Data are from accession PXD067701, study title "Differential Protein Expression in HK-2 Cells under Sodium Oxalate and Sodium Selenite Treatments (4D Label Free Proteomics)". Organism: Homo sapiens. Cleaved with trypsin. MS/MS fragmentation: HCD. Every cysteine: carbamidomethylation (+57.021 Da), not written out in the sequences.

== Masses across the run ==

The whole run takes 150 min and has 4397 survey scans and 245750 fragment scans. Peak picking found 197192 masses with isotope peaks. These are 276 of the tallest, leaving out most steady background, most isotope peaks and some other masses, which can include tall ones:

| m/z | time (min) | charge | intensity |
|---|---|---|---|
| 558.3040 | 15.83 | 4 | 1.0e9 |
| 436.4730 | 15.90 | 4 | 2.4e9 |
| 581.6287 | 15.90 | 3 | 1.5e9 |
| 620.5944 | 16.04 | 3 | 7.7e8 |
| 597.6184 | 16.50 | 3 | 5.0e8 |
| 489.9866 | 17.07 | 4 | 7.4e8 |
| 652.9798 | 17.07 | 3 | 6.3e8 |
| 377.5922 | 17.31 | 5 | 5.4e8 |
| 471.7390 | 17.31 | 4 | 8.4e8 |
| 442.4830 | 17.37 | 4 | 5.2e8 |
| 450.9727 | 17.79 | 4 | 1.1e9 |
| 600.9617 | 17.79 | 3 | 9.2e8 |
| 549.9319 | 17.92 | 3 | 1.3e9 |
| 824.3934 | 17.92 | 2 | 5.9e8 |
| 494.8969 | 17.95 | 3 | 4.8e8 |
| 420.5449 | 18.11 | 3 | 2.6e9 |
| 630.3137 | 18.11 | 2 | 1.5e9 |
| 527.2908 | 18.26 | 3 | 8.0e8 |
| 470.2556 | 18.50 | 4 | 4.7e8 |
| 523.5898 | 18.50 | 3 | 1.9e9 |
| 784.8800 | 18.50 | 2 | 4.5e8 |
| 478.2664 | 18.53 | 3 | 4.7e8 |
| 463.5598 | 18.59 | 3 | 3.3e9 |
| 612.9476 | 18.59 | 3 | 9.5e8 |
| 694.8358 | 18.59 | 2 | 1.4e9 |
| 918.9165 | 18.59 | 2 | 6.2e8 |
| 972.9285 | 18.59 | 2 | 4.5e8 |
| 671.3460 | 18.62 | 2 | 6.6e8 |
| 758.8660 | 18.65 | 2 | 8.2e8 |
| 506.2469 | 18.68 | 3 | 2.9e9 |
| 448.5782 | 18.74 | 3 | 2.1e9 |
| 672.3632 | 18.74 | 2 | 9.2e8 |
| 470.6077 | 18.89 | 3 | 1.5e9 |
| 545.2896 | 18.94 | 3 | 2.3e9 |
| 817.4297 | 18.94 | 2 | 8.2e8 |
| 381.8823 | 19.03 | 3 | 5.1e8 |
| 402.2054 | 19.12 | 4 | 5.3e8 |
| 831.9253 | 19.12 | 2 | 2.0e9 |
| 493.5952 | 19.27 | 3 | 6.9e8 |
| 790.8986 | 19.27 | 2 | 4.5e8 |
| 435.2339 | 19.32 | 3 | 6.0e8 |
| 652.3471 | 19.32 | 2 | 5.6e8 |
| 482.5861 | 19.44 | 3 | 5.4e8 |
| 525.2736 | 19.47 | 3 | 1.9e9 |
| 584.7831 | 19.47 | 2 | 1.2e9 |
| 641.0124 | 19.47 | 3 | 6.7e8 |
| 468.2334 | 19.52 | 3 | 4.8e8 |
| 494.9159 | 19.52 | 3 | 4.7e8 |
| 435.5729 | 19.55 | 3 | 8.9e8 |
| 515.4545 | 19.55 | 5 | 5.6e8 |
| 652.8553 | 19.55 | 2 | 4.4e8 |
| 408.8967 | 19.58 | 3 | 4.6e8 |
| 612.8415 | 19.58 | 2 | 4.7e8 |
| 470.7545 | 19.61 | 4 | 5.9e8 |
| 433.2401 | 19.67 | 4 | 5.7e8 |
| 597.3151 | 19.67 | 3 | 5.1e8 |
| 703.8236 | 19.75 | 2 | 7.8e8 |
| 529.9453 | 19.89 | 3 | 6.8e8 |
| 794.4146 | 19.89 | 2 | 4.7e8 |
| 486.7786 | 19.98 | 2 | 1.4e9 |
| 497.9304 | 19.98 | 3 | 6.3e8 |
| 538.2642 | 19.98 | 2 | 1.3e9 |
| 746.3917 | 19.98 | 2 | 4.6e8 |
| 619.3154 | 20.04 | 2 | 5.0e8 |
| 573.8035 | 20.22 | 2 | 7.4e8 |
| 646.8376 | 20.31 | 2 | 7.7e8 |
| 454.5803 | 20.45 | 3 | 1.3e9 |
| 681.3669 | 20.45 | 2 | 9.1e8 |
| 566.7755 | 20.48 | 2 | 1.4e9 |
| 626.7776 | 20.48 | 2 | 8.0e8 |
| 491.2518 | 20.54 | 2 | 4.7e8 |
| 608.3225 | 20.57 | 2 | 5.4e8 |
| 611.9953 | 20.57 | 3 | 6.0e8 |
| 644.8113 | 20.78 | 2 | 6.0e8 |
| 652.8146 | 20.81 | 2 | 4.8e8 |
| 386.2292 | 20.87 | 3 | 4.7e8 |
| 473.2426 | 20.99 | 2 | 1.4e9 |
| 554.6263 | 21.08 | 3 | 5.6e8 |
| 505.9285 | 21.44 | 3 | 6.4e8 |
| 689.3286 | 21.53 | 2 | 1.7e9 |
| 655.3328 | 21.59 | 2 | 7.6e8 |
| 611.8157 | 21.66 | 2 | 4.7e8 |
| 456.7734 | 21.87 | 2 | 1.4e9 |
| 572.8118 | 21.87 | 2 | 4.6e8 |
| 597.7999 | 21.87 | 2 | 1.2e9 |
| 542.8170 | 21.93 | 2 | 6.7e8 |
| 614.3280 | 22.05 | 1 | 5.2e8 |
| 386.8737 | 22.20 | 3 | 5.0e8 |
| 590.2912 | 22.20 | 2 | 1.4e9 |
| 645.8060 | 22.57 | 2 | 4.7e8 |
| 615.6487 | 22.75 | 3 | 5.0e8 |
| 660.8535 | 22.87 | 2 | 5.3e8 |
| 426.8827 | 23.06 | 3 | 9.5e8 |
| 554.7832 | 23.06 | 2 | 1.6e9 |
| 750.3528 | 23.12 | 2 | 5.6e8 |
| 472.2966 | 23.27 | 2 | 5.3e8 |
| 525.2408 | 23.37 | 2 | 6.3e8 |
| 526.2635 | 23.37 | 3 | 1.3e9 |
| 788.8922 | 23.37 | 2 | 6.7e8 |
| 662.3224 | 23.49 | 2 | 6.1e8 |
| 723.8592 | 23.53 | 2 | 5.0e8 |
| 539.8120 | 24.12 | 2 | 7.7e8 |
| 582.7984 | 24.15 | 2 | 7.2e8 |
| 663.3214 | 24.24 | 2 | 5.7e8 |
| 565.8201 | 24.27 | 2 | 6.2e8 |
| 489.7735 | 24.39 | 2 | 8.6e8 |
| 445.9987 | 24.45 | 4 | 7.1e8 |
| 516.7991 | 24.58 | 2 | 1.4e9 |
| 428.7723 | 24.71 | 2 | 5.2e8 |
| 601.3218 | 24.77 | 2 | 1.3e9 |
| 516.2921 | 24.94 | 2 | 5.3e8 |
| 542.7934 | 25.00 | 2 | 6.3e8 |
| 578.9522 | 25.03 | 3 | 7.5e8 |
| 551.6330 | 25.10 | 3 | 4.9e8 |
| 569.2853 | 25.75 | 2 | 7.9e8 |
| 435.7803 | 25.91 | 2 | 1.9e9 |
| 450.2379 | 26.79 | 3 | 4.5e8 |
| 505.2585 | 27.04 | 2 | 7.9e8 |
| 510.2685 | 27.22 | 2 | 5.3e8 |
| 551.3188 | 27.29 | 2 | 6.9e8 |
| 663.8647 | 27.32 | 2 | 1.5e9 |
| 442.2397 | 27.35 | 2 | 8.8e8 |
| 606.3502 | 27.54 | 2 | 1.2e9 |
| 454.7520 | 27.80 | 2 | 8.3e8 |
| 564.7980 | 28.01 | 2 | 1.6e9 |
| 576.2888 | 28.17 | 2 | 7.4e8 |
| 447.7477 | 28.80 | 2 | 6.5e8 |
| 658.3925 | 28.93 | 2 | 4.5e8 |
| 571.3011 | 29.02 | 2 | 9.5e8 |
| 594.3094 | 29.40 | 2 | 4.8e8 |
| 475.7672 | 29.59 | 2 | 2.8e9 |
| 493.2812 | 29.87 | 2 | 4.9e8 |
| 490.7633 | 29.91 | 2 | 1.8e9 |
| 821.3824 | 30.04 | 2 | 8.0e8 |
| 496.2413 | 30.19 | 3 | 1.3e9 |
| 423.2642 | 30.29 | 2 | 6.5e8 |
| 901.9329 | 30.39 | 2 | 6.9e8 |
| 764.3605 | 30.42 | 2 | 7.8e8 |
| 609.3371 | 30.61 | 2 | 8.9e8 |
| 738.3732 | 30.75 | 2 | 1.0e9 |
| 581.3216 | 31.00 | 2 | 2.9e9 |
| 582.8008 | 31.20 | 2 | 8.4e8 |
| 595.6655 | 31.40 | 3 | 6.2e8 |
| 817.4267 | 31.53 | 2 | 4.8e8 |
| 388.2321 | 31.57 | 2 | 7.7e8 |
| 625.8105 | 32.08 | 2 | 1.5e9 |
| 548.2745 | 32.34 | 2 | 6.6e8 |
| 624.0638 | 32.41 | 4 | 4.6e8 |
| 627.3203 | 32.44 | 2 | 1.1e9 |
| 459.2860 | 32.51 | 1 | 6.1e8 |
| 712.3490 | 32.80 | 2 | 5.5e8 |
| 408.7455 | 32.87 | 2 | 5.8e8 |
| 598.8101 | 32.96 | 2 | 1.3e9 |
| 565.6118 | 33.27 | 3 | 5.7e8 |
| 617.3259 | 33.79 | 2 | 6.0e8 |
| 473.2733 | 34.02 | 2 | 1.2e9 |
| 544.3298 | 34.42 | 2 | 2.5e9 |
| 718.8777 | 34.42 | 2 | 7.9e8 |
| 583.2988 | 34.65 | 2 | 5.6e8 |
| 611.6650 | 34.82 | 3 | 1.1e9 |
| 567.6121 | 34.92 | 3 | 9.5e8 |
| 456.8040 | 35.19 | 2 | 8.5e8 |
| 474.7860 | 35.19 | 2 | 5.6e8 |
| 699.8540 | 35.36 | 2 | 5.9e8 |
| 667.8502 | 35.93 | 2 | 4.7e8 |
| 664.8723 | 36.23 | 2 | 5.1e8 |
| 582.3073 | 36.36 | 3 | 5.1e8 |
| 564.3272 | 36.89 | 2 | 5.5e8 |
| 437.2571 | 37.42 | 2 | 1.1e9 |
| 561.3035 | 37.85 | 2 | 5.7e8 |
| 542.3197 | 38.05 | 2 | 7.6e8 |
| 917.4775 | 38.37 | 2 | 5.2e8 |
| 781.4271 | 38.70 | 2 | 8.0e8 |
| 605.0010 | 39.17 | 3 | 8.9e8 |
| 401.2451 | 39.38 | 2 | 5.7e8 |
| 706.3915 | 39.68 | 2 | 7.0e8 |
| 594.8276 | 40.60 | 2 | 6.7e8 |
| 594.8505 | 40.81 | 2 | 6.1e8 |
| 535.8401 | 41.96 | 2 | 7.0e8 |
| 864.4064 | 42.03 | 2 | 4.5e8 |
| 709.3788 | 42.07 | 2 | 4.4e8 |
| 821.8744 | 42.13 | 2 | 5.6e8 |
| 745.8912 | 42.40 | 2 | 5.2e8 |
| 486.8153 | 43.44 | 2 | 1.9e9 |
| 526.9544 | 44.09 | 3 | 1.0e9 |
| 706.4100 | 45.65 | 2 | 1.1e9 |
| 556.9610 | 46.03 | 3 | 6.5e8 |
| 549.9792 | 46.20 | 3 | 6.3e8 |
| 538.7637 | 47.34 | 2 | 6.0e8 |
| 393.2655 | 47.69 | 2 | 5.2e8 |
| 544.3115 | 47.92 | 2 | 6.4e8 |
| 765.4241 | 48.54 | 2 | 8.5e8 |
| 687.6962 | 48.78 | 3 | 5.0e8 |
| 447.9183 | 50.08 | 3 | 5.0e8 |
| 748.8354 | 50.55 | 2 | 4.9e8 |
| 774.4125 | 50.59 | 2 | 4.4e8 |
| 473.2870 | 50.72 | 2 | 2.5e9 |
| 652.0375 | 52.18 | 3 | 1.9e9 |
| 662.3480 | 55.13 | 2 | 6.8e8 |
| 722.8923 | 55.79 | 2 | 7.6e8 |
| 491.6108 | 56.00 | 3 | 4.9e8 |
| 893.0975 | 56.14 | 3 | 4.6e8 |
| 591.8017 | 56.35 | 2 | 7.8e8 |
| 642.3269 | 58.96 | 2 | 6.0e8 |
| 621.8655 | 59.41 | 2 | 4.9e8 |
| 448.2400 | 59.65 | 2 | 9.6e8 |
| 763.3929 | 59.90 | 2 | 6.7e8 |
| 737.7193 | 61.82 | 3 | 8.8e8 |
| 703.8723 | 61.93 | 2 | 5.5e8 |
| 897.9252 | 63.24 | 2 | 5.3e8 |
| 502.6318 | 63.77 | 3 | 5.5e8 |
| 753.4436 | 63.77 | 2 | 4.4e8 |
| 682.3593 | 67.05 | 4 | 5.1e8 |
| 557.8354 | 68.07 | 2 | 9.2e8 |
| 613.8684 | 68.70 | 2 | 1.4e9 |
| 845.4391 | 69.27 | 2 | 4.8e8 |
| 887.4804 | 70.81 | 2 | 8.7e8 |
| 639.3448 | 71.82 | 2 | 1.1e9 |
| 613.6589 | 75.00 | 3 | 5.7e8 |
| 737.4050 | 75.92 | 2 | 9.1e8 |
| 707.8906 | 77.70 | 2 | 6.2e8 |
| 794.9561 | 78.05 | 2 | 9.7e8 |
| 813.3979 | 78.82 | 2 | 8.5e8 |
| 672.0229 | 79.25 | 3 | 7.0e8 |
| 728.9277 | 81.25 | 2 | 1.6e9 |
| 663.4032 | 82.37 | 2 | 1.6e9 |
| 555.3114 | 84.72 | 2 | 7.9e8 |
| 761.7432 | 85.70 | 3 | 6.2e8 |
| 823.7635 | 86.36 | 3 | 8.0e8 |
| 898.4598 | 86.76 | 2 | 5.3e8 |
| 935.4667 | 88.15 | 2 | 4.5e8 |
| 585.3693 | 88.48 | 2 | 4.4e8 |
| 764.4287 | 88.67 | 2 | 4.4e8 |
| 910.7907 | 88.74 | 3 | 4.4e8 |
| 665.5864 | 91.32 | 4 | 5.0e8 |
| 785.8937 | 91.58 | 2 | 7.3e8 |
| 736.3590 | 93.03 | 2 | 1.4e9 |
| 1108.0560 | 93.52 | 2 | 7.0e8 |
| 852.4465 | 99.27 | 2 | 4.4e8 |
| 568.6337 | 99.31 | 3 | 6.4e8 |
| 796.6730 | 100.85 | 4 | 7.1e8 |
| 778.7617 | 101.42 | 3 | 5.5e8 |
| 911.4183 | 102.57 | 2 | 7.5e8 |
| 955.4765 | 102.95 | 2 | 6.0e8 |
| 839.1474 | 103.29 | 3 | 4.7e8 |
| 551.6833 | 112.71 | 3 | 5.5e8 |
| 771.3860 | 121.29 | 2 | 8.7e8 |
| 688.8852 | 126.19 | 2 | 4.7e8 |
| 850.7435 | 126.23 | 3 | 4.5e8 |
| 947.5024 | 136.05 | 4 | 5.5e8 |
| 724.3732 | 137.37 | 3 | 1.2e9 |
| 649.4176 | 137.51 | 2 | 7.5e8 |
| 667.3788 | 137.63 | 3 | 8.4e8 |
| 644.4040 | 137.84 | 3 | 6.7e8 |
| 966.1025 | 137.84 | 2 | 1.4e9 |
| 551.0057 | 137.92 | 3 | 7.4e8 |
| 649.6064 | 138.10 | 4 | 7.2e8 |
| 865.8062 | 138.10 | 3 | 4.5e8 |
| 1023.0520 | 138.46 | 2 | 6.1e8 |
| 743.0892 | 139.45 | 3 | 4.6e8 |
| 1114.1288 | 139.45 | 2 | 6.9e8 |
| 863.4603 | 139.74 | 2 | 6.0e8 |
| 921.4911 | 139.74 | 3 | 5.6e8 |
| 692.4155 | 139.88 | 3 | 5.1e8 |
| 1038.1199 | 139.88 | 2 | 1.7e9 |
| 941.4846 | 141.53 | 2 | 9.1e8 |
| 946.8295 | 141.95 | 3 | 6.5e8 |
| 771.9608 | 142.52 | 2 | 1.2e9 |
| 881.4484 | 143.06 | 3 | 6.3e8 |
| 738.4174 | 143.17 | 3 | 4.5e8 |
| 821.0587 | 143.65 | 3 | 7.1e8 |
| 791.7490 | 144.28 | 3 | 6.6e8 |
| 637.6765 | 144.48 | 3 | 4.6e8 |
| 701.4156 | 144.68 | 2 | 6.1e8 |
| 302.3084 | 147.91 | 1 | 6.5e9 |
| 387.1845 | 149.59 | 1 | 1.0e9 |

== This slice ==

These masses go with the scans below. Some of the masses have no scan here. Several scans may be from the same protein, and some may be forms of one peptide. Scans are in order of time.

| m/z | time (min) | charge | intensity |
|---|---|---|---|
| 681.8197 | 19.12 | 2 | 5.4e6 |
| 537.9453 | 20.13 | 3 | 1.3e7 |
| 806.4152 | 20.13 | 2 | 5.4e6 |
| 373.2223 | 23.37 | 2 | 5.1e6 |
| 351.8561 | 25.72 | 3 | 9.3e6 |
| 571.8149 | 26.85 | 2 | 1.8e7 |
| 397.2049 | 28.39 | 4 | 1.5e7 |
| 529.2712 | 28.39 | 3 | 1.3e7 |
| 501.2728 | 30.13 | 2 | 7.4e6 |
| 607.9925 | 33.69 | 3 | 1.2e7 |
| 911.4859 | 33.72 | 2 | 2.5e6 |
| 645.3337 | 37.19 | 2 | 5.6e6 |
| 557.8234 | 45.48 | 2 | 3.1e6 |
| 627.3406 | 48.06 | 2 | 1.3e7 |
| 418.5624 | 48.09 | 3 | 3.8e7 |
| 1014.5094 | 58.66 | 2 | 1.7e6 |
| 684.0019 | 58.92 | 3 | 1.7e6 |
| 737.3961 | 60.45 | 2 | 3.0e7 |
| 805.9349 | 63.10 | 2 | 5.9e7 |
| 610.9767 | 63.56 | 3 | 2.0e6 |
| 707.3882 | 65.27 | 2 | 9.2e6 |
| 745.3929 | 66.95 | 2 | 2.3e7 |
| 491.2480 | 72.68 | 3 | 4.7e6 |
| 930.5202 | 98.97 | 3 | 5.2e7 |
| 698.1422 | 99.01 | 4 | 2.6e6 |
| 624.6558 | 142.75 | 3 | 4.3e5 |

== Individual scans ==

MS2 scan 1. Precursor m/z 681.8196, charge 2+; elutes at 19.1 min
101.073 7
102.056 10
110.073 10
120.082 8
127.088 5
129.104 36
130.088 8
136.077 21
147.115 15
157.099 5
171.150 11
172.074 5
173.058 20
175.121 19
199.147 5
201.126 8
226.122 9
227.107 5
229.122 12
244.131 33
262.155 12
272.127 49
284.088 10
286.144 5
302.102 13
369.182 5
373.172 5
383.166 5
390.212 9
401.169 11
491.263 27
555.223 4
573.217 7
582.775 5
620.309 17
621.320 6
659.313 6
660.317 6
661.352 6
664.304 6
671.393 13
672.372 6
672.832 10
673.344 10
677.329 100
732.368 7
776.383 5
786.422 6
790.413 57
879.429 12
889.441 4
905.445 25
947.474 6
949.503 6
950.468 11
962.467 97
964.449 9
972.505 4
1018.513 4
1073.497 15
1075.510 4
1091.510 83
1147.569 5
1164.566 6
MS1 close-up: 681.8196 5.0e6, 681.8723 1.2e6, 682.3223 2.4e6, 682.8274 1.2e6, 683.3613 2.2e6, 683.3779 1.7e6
Best hit: DGVEGDLGETQSR 0.99
From: Neuroblast differentiation-associated protein AHNAK (AHNAK, Q09666)
Fragment ions:
Imm-Q	101.07
Imm-E	102.06
internal-GV-CO	129.10
internal-GV	157.10
b2	173.06
y1	175.12
internal-VE-CO	201.13
internal-VE	229.12
a3	244.13
y2	262.16
b3	272.13
internal-GVE	286.14
internal-EGD	302.10
b4-H2O	383.17
y3	390.21
b4	401.17
y4	491.26
b6	573.22
y5	620.31
y6-H2O	659.31
y6	677.33
y7	790.41
y8	905.45
y9	962.47
y10-H2O	1073.50
y10	1091.51

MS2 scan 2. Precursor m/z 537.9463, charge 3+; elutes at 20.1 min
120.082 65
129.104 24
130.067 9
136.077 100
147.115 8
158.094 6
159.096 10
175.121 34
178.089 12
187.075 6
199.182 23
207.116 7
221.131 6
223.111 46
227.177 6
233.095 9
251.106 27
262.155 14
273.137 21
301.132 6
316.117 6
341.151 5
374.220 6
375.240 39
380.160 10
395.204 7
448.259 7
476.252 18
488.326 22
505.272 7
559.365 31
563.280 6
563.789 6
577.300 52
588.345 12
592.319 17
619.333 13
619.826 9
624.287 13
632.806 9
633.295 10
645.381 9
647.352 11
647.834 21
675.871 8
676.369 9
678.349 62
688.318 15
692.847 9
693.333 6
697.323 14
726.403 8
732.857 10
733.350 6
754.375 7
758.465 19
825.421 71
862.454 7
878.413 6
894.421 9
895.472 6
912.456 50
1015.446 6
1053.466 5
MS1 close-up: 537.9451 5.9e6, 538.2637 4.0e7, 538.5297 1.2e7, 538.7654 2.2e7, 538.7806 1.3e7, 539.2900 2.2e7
Best hit: NWQGSGSHGLTIAQR 0.80; alternatively another sequence or form 0.20
From: Neuroblast differentiation-associated protein AHNAK (AHNAK, Q09666), if the peptide is right
Fragment ions:
y1-NH3	158.09
Imm-W	159.10
y1	175.12
a2	273.14
b2	301.13
y3	374.22
y8²⁺	448.26
y5	588.35
y12²⁺	592.32
y13-H2O²⁺	647.35
y13-NH3²⁺	647.83
y7	758.47

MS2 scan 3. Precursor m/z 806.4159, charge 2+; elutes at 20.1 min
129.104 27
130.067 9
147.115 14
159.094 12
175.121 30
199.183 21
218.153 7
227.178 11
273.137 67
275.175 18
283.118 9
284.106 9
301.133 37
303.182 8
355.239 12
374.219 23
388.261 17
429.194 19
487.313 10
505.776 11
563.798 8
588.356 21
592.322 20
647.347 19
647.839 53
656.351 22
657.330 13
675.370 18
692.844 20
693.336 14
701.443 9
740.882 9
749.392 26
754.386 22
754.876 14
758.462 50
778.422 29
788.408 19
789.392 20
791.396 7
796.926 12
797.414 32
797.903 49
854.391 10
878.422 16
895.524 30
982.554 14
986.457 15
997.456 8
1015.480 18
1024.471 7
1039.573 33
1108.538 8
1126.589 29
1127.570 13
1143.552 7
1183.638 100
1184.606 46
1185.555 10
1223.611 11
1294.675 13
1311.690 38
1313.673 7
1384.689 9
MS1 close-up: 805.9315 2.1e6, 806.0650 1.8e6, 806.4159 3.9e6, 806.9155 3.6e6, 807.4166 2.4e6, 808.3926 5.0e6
Best hit: NWQGSGSHGLTIAQR 0.99
From: Neuroblast differentiation-associated protein AHNAK (AHNAK, Q09666)
Fragment ions:
Imm-W	159.09
y1	175.12
a2	273.14
b2-NH3	284.11
b2	301.13
y2	303.18
y3	374.22
b3	429.19
y5	588.36
y12²⁺	592.32
y13-H2O²⁺	647.35
y13-NH3²⁺	647.84
y13²⁺	656.35
y6	701.44
y14-NH3²⁺	740.88
y14²⁺	749.39
y7	758.46
precursor-H2O²⁺	797.41
precursor-NH3²⁺	797.90
y8	895.52
y9	982.55
b10	1024.47
y10	1039.57
y12	1183.64
y13-NH3	1294.68
y13	1311.69

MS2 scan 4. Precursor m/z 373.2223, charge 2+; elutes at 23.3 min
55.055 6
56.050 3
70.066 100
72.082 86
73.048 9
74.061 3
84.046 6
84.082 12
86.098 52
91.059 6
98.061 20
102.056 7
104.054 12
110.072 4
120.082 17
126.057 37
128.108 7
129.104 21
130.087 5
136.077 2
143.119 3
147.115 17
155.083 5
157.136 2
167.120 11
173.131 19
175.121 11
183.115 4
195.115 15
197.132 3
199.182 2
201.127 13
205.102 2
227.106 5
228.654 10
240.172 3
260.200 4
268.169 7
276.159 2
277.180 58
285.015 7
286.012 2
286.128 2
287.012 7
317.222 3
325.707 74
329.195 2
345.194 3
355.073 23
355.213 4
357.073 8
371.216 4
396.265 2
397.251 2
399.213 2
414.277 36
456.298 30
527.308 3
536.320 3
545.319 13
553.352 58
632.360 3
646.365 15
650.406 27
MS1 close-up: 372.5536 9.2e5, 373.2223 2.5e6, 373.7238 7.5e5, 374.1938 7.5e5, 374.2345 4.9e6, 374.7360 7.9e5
Best hit: VTMPGIK 0.99
From: Neuroblast differentiation-associated protein AHNAK (AHNAK, Q09666)
Fragment ions:
Imm-P	70.07
Imm-V	72.08
Imm-T	74.06
Imm-K-NH3	84.08
Imm-L/I	86.10
Imm-M	104.05
y1-H2O	129.10
y1-NH3	130.09
y1	147.12
internal-PG	155.08
a2	173.13
b2-H2O	183.12
b2	201.13
y2	260.20
internal-PGI	268.17
internal-MPG	286.13
y3	317.22
y4-H2O	396.27
y4-NH3	397.25
internal-MPGI	399.21
y4	414.28
y5	545.32
y6	646.37

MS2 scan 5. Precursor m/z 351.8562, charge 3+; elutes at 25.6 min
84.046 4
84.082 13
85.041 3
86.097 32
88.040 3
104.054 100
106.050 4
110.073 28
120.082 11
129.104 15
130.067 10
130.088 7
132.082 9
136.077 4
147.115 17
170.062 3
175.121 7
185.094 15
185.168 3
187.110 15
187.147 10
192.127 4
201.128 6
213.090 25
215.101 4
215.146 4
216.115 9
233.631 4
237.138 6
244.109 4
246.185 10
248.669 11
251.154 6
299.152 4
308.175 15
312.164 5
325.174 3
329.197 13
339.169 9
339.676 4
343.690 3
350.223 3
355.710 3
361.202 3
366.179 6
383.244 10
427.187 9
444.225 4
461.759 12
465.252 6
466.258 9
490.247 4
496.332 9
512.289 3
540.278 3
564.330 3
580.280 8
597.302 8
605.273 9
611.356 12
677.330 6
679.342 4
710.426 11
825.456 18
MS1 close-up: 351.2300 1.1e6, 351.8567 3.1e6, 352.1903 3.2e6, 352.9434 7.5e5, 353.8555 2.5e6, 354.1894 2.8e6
Best hit: MPDVDLHVK 0.99
From: Neuroblast differentiation-associated protein AHNAK (AHNAK, Q09666)
Fragment ions:
Imm-K-NH3	84.08
Imm-L/I	86.10
Imm-D	88.04
Imm-M	104.05
Imm-H	110.07
y1-H2O	129.10
y1-NH3	130.09
y1	147.12
internal-PD-CO	185.09
y3²⁺	192.13
internal-PD	213.09
internal-HV	237.14
y2	246.19
y4²⁺	248.67
internal-LH	251.15
y8³⁺	308.18
internal-LHV	350.22
internal-DLH	366.18
y3	383.24
internal-PDVD	427.19
y8²⁺	461.76
internal-VDLH	465.25
y4	496.33
y5	611.36
internal-PDVDLH	677.33
y6	710.43
y7	825.46

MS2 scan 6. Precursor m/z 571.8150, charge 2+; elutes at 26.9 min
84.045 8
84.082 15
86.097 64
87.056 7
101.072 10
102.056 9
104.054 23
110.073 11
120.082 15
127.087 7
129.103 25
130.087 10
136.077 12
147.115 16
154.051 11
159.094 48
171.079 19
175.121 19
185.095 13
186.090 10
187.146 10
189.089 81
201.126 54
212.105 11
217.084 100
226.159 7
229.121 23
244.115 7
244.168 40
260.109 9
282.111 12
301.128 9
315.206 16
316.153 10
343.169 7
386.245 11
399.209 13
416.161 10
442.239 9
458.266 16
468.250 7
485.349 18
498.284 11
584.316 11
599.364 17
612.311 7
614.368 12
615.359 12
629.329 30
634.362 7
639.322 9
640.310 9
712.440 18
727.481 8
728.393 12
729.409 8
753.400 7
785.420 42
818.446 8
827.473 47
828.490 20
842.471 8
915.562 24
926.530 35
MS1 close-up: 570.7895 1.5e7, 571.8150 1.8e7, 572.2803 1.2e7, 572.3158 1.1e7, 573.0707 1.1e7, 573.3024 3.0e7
Best hit: SEVDLNVAAPK 0.99
From: Neuroblast differentiation-associated protein AHNAK (AHNAK, Q09666)
Fragment ions:
Imm-E-H2O	84.05
Imm-K-NH3	84.08
Imm-L/I	86.10
Imm-N	87.06
Imm-E	102.06
y1-H2O	129.10
y1-NH3	130.09
y1	147.12
a2	189.09
b2	217.08
y2-H2O	226.16
y2	244.17
y3	315.21
b3	316.15
y4	386.25
y6	599.36
b6-H2O	640.31
y7	712.44
y8	827.47
y9	926.53

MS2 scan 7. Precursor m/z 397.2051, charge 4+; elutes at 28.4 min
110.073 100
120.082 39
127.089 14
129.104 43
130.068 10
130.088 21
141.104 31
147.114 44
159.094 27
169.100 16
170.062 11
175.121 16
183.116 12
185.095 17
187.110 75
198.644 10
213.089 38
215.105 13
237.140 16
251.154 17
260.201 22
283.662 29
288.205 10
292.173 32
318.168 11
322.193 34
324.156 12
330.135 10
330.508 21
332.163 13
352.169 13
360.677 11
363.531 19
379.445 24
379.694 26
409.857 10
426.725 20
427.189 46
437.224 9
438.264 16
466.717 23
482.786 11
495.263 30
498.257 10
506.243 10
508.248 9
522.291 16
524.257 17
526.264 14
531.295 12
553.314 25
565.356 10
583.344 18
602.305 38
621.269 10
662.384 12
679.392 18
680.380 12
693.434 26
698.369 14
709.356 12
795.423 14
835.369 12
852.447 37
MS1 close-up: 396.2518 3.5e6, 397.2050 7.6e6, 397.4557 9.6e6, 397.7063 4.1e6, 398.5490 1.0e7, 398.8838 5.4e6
Best hit: APDVDVHGPDWHLK 0.99
From: Neuroblast differentiation-associated protein AHNAK (AHNAK, Q09666)
Fragment ions:
Imm-H	110.07
y1-H2O	129.10
y1-NH3	130.09
a2	141.10
y1	147.11
Imm-W	159.09
b2	169.10
y2	260.20
y4-NH3²⁺	283.66
y4²⁺	292.17
internal-DVD	330.14
y8³⁺	330.51
internal-DVH	352.17
y9³⁺	363.53
y13⁴⁺	379.45
y13⁴⁺ M+1	379.69
y7²⁺	426.73
internal-PDVD	427.19
y8²⁺	495.26
y4	583.34
y10²⁺	602.31
y5	698.37
y12²⁺	709.36
y6	795.42
y7	852.45

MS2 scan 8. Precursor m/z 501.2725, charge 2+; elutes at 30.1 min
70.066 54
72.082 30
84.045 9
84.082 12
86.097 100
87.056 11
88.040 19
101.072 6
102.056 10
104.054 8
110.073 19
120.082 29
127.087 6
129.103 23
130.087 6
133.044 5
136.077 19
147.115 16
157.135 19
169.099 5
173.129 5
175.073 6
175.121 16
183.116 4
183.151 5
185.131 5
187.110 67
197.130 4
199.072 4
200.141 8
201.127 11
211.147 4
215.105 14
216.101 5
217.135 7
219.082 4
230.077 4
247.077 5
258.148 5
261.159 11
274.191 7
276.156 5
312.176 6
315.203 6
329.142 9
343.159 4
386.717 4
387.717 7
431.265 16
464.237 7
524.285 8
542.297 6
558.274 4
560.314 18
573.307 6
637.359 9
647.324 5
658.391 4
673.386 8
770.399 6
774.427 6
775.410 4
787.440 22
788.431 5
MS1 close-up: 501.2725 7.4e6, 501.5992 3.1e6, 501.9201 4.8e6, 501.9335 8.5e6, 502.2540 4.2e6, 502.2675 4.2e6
Best hit: DVNLEGLGGK 0.99
From: Neuroblast differentiation-associated protein AHNAK (AHNAK, Q09666)
Fragment ions:
Imm-V	72.08
Imm-E-H2O	84.05
Imm-K-NH3	84.08
Imm-L/I	86.10
Imm-N	87.06
a1	88.04
Imm-E	102.06
y1-H2O	129.10
y1-NH3	130.09
y1	147.12
a2	187.11
b2	215.11
y3	261.16
y5	431.27
y6-H2O	542.30
y6	560.31
y8	787.44

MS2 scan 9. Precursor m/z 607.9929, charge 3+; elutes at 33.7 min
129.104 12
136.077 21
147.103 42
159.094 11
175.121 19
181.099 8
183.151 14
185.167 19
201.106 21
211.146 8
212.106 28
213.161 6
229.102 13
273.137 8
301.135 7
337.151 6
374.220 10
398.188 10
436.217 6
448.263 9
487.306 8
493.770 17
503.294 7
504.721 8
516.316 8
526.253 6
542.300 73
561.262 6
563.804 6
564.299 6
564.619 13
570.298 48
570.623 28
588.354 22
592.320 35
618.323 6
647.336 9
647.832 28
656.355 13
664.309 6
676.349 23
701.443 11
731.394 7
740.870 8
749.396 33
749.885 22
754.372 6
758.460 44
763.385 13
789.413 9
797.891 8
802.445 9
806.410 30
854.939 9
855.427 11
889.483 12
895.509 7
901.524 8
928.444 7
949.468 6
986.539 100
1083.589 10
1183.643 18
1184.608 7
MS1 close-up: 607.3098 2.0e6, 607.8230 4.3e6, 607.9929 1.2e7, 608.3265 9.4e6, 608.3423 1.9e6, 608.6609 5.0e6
Against scan 3, this peptide measures about 210.14 Da heavier. The peaks in common include that scan's y5, y6, y7, y8, y12, y12²⁺, y13²⁺ and y14²⁺.
Best hit: LPNWQGSGSHGLTIAQR 0.99
From: Neuroblast differentiation-associated protein AHNAK (AHNAK, Q09666)
Fragment ions:
Imm-W	159.09
y1	175.12
a2	183.15
b2	211.15
y3	374.22
internal-PNW	398.19
y8²⁺	448.26
y4	487.31
b11²⁺	561.26
y11²⁺	563.80
y16³⁺	570.30
y5	588.35
y12²⁺	592.32
y13-H2O²⁺	647.34
y13-NH3²⁺	647.83
y13²⁺	656.36
y6	701.44
y14-NH3²⁺	740.87
y14²⁺	749.40
y7	758.46
y15-NH3²⁺	797.89
y15²⁺	806.41
y16²⁺	854.94
y8	895.51
y12	1183.64

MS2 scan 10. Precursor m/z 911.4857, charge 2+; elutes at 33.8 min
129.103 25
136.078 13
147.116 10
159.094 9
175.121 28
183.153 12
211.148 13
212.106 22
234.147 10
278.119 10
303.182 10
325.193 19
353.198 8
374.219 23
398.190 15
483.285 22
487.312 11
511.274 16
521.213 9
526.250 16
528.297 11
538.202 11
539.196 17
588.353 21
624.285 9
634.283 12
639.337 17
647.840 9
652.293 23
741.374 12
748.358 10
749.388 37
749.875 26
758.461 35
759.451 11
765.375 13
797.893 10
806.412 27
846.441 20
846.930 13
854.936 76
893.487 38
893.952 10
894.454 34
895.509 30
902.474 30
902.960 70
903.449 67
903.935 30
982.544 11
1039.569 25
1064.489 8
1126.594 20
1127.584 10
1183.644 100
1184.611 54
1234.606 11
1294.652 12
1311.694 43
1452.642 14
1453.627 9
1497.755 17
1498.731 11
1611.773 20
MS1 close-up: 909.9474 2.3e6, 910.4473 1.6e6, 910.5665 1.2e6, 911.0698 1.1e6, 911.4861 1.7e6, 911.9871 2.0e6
The same neutral mass as scan 9, at another charge and at about the same time. The peaks in common include that scan's y4, y5, y7, y8, y12, y14²⁺, y15²⁺ and y16²⁺.
Best hit: LPNWQGSGSHGLTIAQR 0.99
From: Neuroblast differentiation-associated protein AHNAK (AHNAK, Q09666)
Fragment ions:
Imm-W	159.09
y1	175.12
a2	183.15
b2	211.15
internal-PN	212.11
y2	303.18
b3	325.19
y3	374.22
y4	487.31
b4	511.27
internal-PNWQ	526.25
y5	588.35
b5	639.34
y13-NH3²⁺	647.84
y14²⁺	749.39
y7	758.46
b7-H2O	765.38
y15-NH3²⁺	797.89
y15²⁺	806.41
y16-NH3²⁺	846.44
y16²⁺	854.94
y8	895.51
precursor-H2O²⁺	902.47
precursor-NH3²⁺	902.96
y9	982.54
y10	1039.57
b10	1064.49
y11	1126.59
y12	1183.64
b12	1234.61
y13-NH3	1294.65
y13	1311.69
y14	1497.76
y15	1611.77

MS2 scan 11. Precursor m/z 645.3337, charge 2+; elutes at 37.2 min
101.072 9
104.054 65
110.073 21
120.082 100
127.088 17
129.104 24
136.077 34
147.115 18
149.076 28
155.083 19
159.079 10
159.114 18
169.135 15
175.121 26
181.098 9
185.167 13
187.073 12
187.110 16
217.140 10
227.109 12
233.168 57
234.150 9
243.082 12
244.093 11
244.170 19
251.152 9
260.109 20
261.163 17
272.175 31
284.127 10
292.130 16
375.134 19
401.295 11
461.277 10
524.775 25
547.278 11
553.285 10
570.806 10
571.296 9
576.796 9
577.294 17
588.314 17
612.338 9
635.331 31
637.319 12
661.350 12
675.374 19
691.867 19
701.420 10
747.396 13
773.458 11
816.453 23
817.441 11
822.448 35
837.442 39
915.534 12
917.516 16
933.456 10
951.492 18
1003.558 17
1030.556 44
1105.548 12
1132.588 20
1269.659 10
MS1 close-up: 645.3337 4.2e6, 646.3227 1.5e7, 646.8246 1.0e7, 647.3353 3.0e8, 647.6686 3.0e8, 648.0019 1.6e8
Best hit: MQDVDLSLGSPK 0.99
From: Neuroblast differentiation-associated protein AHNAK (AHNAK, Q09666)
Fragment ions:
Imm-Q	101.07
Imm-M	104.05
y1-H2O	129.10
y1	147.12
b2-NH3	243.08
y2	244.17
b2	260.11
b3	375.13
y11-H2O²⁺	570.81
y11-NH3²⁺	571.30
y7	701.42
y8	816.45
y9	915.53
y10	1030.56

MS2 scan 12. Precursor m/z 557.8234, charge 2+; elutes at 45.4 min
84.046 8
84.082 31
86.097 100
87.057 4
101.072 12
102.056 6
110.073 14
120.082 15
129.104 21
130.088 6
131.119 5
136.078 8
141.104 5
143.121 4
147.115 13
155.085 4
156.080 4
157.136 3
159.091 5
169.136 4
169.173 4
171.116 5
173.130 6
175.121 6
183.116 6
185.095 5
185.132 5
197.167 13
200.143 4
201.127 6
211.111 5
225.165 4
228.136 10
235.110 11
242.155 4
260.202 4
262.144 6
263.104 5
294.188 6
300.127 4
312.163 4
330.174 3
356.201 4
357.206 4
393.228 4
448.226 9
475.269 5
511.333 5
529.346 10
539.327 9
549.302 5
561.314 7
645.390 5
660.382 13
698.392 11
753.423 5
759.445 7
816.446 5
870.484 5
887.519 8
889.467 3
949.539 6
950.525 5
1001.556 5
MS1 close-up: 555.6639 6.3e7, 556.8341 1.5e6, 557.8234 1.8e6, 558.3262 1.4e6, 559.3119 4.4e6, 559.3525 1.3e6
Best hit: LNQVVLWDK 0.99
From: Signal peptidase complex subunit 3 (SPCS3, P61009)
Fragment ions:
Imm-Q-NH3	84.05
Imm-K-NH3	84.08
Imm-L/I	86.10
Imm-N	87.06
Imm-Q	101.07
y1-H2O	129.10
y1-NH3	130.09
y1	147.12
Imm-W	159.09
a2	200.14
b2-NH3	211.11
b2	228.14
y2	262.14
b3	356.20
y3	448.23
y4	561.31
y5	660.38
y6	759.45
y7-NH3	870.48
y7	887.52
b8-H2O	950.53
y8	1001.56

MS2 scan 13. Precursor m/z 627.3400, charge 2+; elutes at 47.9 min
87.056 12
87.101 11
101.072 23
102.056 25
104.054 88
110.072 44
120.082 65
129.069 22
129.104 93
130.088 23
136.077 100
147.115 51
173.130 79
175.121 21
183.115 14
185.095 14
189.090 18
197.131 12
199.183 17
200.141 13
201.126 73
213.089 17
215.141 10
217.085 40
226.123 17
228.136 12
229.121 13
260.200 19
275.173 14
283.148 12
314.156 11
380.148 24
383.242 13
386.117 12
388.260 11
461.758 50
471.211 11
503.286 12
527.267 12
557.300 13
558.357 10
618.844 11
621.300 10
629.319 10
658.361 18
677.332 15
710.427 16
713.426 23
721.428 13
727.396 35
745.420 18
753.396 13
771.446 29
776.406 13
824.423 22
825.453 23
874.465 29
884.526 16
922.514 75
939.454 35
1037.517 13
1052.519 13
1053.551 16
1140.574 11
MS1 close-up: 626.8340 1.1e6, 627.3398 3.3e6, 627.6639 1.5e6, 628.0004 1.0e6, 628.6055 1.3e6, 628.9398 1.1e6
Relative to scan 5, the neutral mass is about 200.12 Da heavier. The peaks in common include that scan's y1, y3, y6, y7 and y8²⁺.
Best hit: ISMPDVDLHVK 0.99
From: Neuroblast differentiation-associated protein AHNAK (AHNAK, Q09666)
Fragment ions:
Imm-M	104.05
Imm-H	110.07
y1-H2O	129.10
y1-NH3	130.09
y1	147.12
a2	173.13
b2-H2O	183.12
b2	201.13
b3-H2O	314.16
y3	383.24
y8²⁺	461.76
internal-PDVDLH	677.33
y6	710.43
y7	825.45
y8	922.51
y9	1053.55
y10	1140.57

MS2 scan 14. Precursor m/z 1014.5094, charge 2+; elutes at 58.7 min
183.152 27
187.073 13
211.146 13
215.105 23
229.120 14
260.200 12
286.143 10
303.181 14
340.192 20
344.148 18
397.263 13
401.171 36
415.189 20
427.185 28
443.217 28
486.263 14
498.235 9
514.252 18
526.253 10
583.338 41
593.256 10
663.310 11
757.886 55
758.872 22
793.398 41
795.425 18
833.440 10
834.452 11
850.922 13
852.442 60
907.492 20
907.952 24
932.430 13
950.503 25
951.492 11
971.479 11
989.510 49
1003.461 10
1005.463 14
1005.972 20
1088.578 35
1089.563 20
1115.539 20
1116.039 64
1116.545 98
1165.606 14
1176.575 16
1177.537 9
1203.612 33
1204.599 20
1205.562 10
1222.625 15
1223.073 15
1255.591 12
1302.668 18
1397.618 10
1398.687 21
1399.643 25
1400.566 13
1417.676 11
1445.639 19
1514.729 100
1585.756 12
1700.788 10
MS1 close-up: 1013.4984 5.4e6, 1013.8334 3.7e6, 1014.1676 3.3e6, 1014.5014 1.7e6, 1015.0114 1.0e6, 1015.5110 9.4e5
Against scan 7, this peptide measures about 442.21 Da heavier. The peaks in common include that scan's y2, y4, y6 and y7.
Best hit: VDIDAPDVDVHGPDWHLK 0.99
From: Neuroblast differentiation-associated protein AHNAK (AHNAK, Q09666)
Fragment ions:
internal-DA	187.07
b2	215.11
internal-DI	229.12
y2	260.20
internal-DID	344.15
y3	397.26
internal-DIDA	415.19
internal-PDVD	427.19
b4	443.22
a5	486.26
b5	514.25
internal-PDVDV	526.25
y4	583.34
y13²⁺	757.89
y14²⁺	793.40
y6	795.43
y15²⁺	850.92
y7	852.44
b17-H2O²⁺	932.43
y8-H2O	971.48
y8	989.51
precursor-NH3²⁺	1005.97
y9	1088.58
b11	1176.58
y10	1203.61
y11	1302.67
y12	1417.68
b14	1445.64
y13	1514.73
y14	1585.76
y15	1700.79

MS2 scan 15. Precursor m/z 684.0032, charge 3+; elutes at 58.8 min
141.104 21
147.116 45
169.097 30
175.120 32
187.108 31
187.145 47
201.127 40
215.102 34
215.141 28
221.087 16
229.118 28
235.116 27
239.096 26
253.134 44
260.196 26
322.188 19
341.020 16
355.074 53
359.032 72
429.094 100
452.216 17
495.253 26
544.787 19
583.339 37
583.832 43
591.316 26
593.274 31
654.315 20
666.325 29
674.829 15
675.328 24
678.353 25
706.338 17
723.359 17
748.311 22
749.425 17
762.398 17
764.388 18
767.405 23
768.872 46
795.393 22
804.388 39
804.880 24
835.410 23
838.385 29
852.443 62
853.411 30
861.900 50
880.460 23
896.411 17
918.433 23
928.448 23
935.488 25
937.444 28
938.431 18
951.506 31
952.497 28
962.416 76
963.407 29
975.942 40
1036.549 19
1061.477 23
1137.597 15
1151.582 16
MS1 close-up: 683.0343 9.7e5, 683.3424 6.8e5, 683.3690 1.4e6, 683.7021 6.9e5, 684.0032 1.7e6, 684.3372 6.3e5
Compared with scan 14, the neutral mass is about 21.98 Da heavier. Shared peaks include scan 14's b2, y2, y4 and y7. Shifted by that mass, divided by the ion's charge: scan 14's y13²⁺ to 768.87, y14²⁺ to 804.39, y15²⁺ to 861.90.
Best hit: VDIDAPDVDVHGPDWHLK + a sodium ion in place of a proton (+21.982 Da) (site open) 0.90
From: Neuroblast differentiation-associated protein AHNAK (AHNAK, Q09666)
Fragment ions:
y1	147.12
a2	187.11
b2	215.10
y2	260.20
y8²⁺	495.25
y9²⁺	544.79
y4	583.34
y11-NH3²⁺	654.32
y13²⁺	768.87
y14²⁺	804.39
y7-NH3	835.41
y7	852.44
y15²⁺	861.90
y16²⁺	918.43
b9	962.42
y17²⁺	975.94
b10	1061.48

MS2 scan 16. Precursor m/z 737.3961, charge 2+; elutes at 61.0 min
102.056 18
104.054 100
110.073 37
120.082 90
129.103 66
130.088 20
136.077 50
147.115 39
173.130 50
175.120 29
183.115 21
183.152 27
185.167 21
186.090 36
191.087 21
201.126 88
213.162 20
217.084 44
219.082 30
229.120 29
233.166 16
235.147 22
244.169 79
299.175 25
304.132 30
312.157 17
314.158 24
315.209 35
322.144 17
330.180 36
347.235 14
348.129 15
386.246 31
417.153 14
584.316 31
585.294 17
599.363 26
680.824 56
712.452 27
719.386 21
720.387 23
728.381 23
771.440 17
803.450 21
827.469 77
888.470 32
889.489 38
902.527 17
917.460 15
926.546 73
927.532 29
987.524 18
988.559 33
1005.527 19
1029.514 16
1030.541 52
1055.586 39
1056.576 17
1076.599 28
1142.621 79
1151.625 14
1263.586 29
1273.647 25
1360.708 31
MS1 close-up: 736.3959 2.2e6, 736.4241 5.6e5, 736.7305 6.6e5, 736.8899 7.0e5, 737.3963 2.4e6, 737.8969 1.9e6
Against scan 6, the neutral mass is about 331.16 Da heavier. Recurring here: that scan's y1, y2, y3, y4, y6, y7, y8 and y9.
Best hit: ISMSEVDLNVAAPK 0.99
From: Neuroblast differentiation-associated protein AHNAK (AHNAK, Q09666)
Fragment ions:
Imm-E	102.06
Imm-M	104.05
y1-H2O	129.10
y1-NH3	130.09
y1	147.12
a2	173.13
b2-H2O	183.12
b2	201.13
y2	244.17
b3-H2O	314.16
y3	315.21
internal-MSE	348.13
y4	386.25
y6	599.36
y7	712.45
precursor-H2O²⁺	728.38
y8	827.47
y9	926.55
y10	1055.59
y11	1142.62
y12	1273.65
y13	1360.71

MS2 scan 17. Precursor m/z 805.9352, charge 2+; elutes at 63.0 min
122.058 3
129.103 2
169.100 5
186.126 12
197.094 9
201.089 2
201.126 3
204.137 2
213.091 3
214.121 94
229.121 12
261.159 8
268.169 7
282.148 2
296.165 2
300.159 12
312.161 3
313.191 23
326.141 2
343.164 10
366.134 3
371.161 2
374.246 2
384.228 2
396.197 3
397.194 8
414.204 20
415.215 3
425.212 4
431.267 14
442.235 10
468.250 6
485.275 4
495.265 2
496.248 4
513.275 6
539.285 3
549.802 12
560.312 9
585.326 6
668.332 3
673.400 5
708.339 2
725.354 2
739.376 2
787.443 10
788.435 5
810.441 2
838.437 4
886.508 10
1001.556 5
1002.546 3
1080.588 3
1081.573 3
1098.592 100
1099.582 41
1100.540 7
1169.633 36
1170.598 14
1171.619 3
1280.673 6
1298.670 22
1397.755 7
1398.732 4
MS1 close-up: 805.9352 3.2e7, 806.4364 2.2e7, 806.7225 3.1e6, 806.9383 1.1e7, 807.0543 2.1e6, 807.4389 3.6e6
Relative to scan 8, this peptide measures about 609.33 Da heavier. Recurring here: scan 8's y3, y5, y6 and y8.
Best hit: VNVEAPDVNLEGLGGK 0.99
From: Neuroblast differentiation-associated protein AHNAK (AHNAK, Q09666)
Fragment ions:
y1-H2O	129.10
internal-AP	169.10
a2	186.13
b2-NH3	197.09
internal-EA	201.09
internal-VE-CO	201.13
y2	204.14
internal-PD	213.09
b2	214.12
internal-VE	229.12
y3	261.16
internal-VEA-H2O	282.15
b3-NH3	296.17
internal-VEA	300.16
internal-PDV	312.16
b3	313.19
internal-NVE	343.16
y4	374.25
internal-NVEA	414.20
b4-NH3	425.21
y5	431.27
b4	442.24
a5	485.28
b5-H2O	495.27
b5-NH3	496.25
b5	513.28
y11²⁺	549.80
y6	560.31
y12²⁺	585.33
internal-PDVNLE	668.33
y7	673.40
b7-NH3	708.34
b7	725.35
y8	787.44
y9	886.51
y11-H2O	1080.59
y11-NH3	1081.57
y11	1098.59
y12	1169.63
y13-H2O	1280.67
y13	1298.67
y14	1397.76

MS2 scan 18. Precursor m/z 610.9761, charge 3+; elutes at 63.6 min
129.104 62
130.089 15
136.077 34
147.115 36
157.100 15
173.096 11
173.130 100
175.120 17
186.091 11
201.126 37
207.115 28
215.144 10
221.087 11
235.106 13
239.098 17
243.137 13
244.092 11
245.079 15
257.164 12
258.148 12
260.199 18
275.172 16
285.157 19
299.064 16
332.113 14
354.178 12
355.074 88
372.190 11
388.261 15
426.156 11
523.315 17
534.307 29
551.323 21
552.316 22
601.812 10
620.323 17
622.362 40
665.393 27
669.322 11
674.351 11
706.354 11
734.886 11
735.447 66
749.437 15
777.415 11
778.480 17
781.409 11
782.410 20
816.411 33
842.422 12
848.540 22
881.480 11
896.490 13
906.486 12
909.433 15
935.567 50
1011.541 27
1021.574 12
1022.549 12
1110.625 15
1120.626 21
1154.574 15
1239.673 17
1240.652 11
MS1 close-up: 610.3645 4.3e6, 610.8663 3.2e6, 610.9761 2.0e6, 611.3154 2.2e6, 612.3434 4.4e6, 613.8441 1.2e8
Best hit: FSDEIEVDFSKPYVR 0.90; alternatively SIMGDQTSIHNQMIQK 0.10
From: Choline-phosphate cytidylyltransferase A (PCYT1A, P49585)
Fragment ions, taking the likeliest candidate:
Imm-Y	136.08
y1	175.12
a2	207.12
b2	235.11
y2-NH3	257.16
y4	534.31
y10²⁺	620.32
y6	749.44
y14²⁺	842.42
y7	896.49
y8	1011.54
y9	1110.63

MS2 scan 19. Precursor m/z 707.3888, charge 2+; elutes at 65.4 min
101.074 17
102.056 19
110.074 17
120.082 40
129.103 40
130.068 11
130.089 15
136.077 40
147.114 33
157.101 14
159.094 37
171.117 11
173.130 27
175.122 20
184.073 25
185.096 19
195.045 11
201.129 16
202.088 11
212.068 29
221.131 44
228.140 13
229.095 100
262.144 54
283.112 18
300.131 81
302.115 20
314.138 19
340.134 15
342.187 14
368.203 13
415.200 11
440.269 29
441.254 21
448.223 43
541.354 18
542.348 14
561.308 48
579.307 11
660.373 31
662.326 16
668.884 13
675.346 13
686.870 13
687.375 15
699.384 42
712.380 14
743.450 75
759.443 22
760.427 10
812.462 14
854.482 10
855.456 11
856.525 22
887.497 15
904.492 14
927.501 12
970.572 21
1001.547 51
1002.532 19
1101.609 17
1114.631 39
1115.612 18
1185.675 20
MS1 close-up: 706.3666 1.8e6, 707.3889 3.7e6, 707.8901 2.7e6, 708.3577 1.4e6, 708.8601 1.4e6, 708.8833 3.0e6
Compared with scan 12, this peptide measures about 299.13 Da heavier. Shared peaks include that scan's y1, y2, y3, y4, y5, y6 and y8.
Best hit: NNALNQVVLWDK 0.99
From: Signal peptidase complex subunit 3 (SPCS3, P61009)
Fragment ions:
y1-H2O	129.10
y1-NH3	130.09
y1	147.11
Imm-W	159.09
b2-NH3	212.07
b2	229.10
y2	262.14
b3	300.13
internal-LWD	415.20
y3	448.22
y4	561.31
y5	660.37
y6	759.44
y7	887.50
y8	1001.55
y9	1114.63
y10	1185.68

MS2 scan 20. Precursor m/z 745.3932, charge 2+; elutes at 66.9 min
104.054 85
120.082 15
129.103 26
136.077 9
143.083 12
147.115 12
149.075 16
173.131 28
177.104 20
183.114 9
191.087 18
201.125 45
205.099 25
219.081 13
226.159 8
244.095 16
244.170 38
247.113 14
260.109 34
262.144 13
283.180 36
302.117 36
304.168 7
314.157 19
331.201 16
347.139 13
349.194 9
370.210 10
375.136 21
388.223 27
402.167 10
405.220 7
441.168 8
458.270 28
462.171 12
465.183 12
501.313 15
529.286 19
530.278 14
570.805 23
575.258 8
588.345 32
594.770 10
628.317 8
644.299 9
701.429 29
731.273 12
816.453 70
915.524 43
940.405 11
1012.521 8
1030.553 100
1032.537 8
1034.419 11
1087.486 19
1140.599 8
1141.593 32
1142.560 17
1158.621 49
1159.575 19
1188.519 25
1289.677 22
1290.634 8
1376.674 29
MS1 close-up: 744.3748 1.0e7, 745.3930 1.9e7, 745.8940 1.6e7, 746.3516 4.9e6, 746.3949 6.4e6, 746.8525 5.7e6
Compared with scan 11, the neutral mass is about 200.12 Da heavier. Shared peaks include scan 11's y1, y2, y7, y8, y9 and y10. Shifted by that mass: scan 11's b3 to 575.26 (b5 here).
Best hit: ISMQDVDLSLGSPK 0.99
From: Neuroblast differentiation-associated protein AHNAK (AHNAK, Q09666)
Fragment ions:
Imm-M	104.05
y1-H2O	129.10
y1	147.12
a2	173.13
b2-H2O	183.11
internal-SM-CO	191.09
b2	201.13
internal-SM	219.08
y2-H2O	226.16
internal-QD	244.10
y2	244.17
internal-MQ	260.11
a3	304.17
b3-H2O	314.16
y3	331.20
internal-SMQ	347.14
y4-H2O	370.21
internal-MQD	375.14
y4	388.22
y9²⁺	458.27
internal-SMQD	462.17
y5	501.31
y11-H2O²⁺	570.81
b5	575.26
y6	588.35
y7	701.43
y8	816.45
y9	915.52
y10-H2O	1012.52
y10	1030.55
y11-H2O	1140.60
y11-NH3	1141.59
b11-NH3	1142.56
y11	1158.62
b11	1159.58
y12	1289.68
y13	1376.67

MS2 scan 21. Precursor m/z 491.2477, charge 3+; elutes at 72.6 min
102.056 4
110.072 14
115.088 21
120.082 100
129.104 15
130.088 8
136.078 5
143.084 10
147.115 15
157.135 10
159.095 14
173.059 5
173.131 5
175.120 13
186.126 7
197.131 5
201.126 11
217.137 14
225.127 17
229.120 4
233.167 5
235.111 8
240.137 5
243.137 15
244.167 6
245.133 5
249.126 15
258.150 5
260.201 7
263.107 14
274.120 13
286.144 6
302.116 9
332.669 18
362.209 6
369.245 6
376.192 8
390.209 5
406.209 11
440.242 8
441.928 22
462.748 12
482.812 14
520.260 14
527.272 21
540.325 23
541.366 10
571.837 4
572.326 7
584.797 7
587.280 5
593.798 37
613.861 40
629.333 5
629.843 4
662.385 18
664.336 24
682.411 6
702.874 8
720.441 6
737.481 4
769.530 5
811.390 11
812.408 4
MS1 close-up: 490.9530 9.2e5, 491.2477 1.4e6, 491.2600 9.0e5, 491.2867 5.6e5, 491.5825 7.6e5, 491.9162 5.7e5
Best hit: DGIFDLFHSGHAR 0.99
From: Choline-phosphate cytidylyltransferase A (PCYT1A, P49585) (or a close relative)
Fragment ions:
Imm-H	110.07
Imm-F	120.08
b2	173.06
y1	175.12
a3	258.15
b3	286.14
y6²⁺	332.67
internal-IFD	376.19
y7²⁺	406.21
y4	440.24
y8²⁺	462.75
y9²⁺	520.26
y5	527.27
y10-H2O²⁺	584.80
y10²⁺	593.80
y6	664.34
y7	811.39

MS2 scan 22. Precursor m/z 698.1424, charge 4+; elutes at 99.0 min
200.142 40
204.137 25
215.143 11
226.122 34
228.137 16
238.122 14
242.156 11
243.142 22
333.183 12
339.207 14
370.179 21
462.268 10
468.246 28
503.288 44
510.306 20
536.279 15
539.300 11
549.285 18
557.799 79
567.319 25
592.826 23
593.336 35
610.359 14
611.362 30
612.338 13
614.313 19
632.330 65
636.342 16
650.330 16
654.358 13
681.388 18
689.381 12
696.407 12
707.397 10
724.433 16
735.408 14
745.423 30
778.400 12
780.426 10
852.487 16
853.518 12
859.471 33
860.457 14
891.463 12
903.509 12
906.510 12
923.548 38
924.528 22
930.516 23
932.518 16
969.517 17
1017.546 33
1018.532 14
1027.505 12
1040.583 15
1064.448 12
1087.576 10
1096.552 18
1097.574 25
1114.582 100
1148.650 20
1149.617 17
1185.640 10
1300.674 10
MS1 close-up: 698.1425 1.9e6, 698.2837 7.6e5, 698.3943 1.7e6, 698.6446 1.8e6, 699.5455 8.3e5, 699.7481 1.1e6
Best hit: GGKPGLTIQAPQLEVSVPSANIEGLEGK 0.99
From: Neuroblast differentiation-associated protein AHNAK (AHNAK, Q09666)
Fragment ions:
internal-NI-CO	200.14
y2	204.14
internal-LT	215.14
b3-NH3	226.12
internal-NI	228.14
b3	243.14
y3	333.18
internal-PQL	339.21
b10²⁺	462.27
internal-PQLE	468.25
y5	503.29
b6	510.31
y11-NH3²⁺	549.29
y11²⁺	557.80
internal-PQLEV	567.32
b7-H2O	593.34
internal-PGLTIQ	610.36
b7	611.36
y6-H2O	614.31
y6	632.33
b8-NH3	707.40
b8	724.43
y7	745.42
b16-NH3²⁺	780.43
b9	852.49
y8	859.47
b10-NH3	906.51
b10	923.55
b19²⁺	930.52
y19²⁺	969.52
y10	1017.55
y11-H2O	1096.55
y11-NH3	1097.57
y11	1114.58
b12	1148.65
y13	1300.67

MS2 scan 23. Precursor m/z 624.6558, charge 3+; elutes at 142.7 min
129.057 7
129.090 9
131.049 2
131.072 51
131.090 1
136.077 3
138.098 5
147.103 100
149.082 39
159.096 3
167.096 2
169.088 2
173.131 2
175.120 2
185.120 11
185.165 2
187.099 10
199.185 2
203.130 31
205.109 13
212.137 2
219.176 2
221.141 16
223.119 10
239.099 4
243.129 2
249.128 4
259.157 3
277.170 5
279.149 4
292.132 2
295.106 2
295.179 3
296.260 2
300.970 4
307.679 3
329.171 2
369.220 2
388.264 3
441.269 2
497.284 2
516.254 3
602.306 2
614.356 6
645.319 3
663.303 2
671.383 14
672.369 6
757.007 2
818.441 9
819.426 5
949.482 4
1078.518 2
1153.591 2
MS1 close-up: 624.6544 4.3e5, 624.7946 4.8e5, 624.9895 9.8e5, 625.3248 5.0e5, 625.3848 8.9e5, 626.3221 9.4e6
Best hit: EFIGSFLEMFGPEGALK 0.90
From: Choline-phosphate cytidylyltransferase A (PCYT1A, P49585)
Fragment ions:
a2	249.13
y5²⁺	259.16
y6²⁺	307.68
b5-H2O	516.25
y6	614.36
b6-H2O	663.30
y7	671.38
y8	818.44
y9	949.48
y10	1078.52

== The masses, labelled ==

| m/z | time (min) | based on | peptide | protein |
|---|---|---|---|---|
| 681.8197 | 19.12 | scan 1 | DGVEGDLGETQSR | AHNAK |
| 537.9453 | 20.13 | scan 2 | NWQGSGSHGLTIAQR (uncertain) | AHNAK, if the peptide is right |
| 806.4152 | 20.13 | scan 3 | NWQGSGSHGLTIAQR | AHNAK |
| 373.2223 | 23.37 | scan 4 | VTMPGIK | AHNAK |
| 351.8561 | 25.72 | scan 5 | MPDVDLHVK | AHNAK |
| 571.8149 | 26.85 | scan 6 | SEVDLNVAAPK | AHNAK |
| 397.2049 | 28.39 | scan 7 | APDVDVHGPDWHLK | AHNAK |
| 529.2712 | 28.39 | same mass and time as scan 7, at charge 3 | APDVDVHGPDWHLK | AHNAK |
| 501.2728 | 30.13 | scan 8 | DVNLEGLGGK | AHNAK |
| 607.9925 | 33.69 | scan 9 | LPNWQGSGSHGLTIAQR | AHNAK |
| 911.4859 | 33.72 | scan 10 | LPNWQGSGSHGLTIAQR | AHNAK |
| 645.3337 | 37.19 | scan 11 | MQDVDLSLGSPK | AHNAK |
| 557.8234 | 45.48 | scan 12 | LNQVVLWDK | SPCS3 |
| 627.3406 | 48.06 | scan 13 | ISMPDVDLHVK | AHNAK |
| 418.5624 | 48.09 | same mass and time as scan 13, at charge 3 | ISMPDVDLHVK | AHNAK |
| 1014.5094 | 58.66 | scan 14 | VDIDAPDVDVHGPDWHLK | AHNAK |
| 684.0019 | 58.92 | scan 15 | VDIDAPDVDVHGPDWHLK and a sodium ion in place of a proton (+21.982 Da), position not fixed by the fragments | AHNAK |
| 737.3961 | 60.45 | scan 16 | ISMSEVDLNVAAPK | AHNAK |
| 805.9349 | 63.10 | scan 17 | VNVEAPDVNLEGLGGK | AHNAK |
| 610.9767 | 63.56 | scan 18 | FSDEIEVDFSKPYVR | PCYT1A |
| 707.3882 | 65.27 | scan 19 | NNALNQVVLWDK | SPCS3 |
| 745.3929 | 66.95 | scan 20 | ISMQDVDLSLGSPK | AHNAK |
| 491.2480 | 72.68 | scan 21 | DGIFDLFHSGHAR | PCYT1A (or a close relative) |
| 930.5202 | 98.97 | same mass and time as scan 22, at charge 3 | GGKPGLTIQAPQLEVSVPSANIEGLEGK | AHNAK |
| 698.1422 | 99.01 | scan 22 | GGKPGLTIQAPQLEVSVPSANIEGLEGK | AHNAK |
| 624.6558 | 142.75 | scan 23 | EFIGSFLEMFGPEGALK | PCYT1A |

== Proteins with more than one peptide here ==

- Scans 1, 3, 4, 5, 6, 7, 8, 9, 10, 11, 13, 14, 15, 16, 17, 20 and 22: 15 peptides of Neuroblast differentiation-associated protein AHNAK (AHNAK, Q09666). These scans cover residues 12-28, 137-149, 246-252, 342-369, 500-513, 569-582, 664-679, 697-707 and 731-748 of its 5890 residues. Scan 2 may belong here too.
- Scans 12 and 19: 2 peptides of Signal peptidase complex subunit 3 (SPCS3, P61009). These scans cover residues 97-108 of its 180 residues.
- Scans 18, 21 and 23: 3 peptides of Choline-phosphate cytidylyltransferase A (PCYT1A, P49585). These scans cover residues 47-61, 82-94 and 284-300 of its 367 residues. 1 of the peptides could also come from a close relative.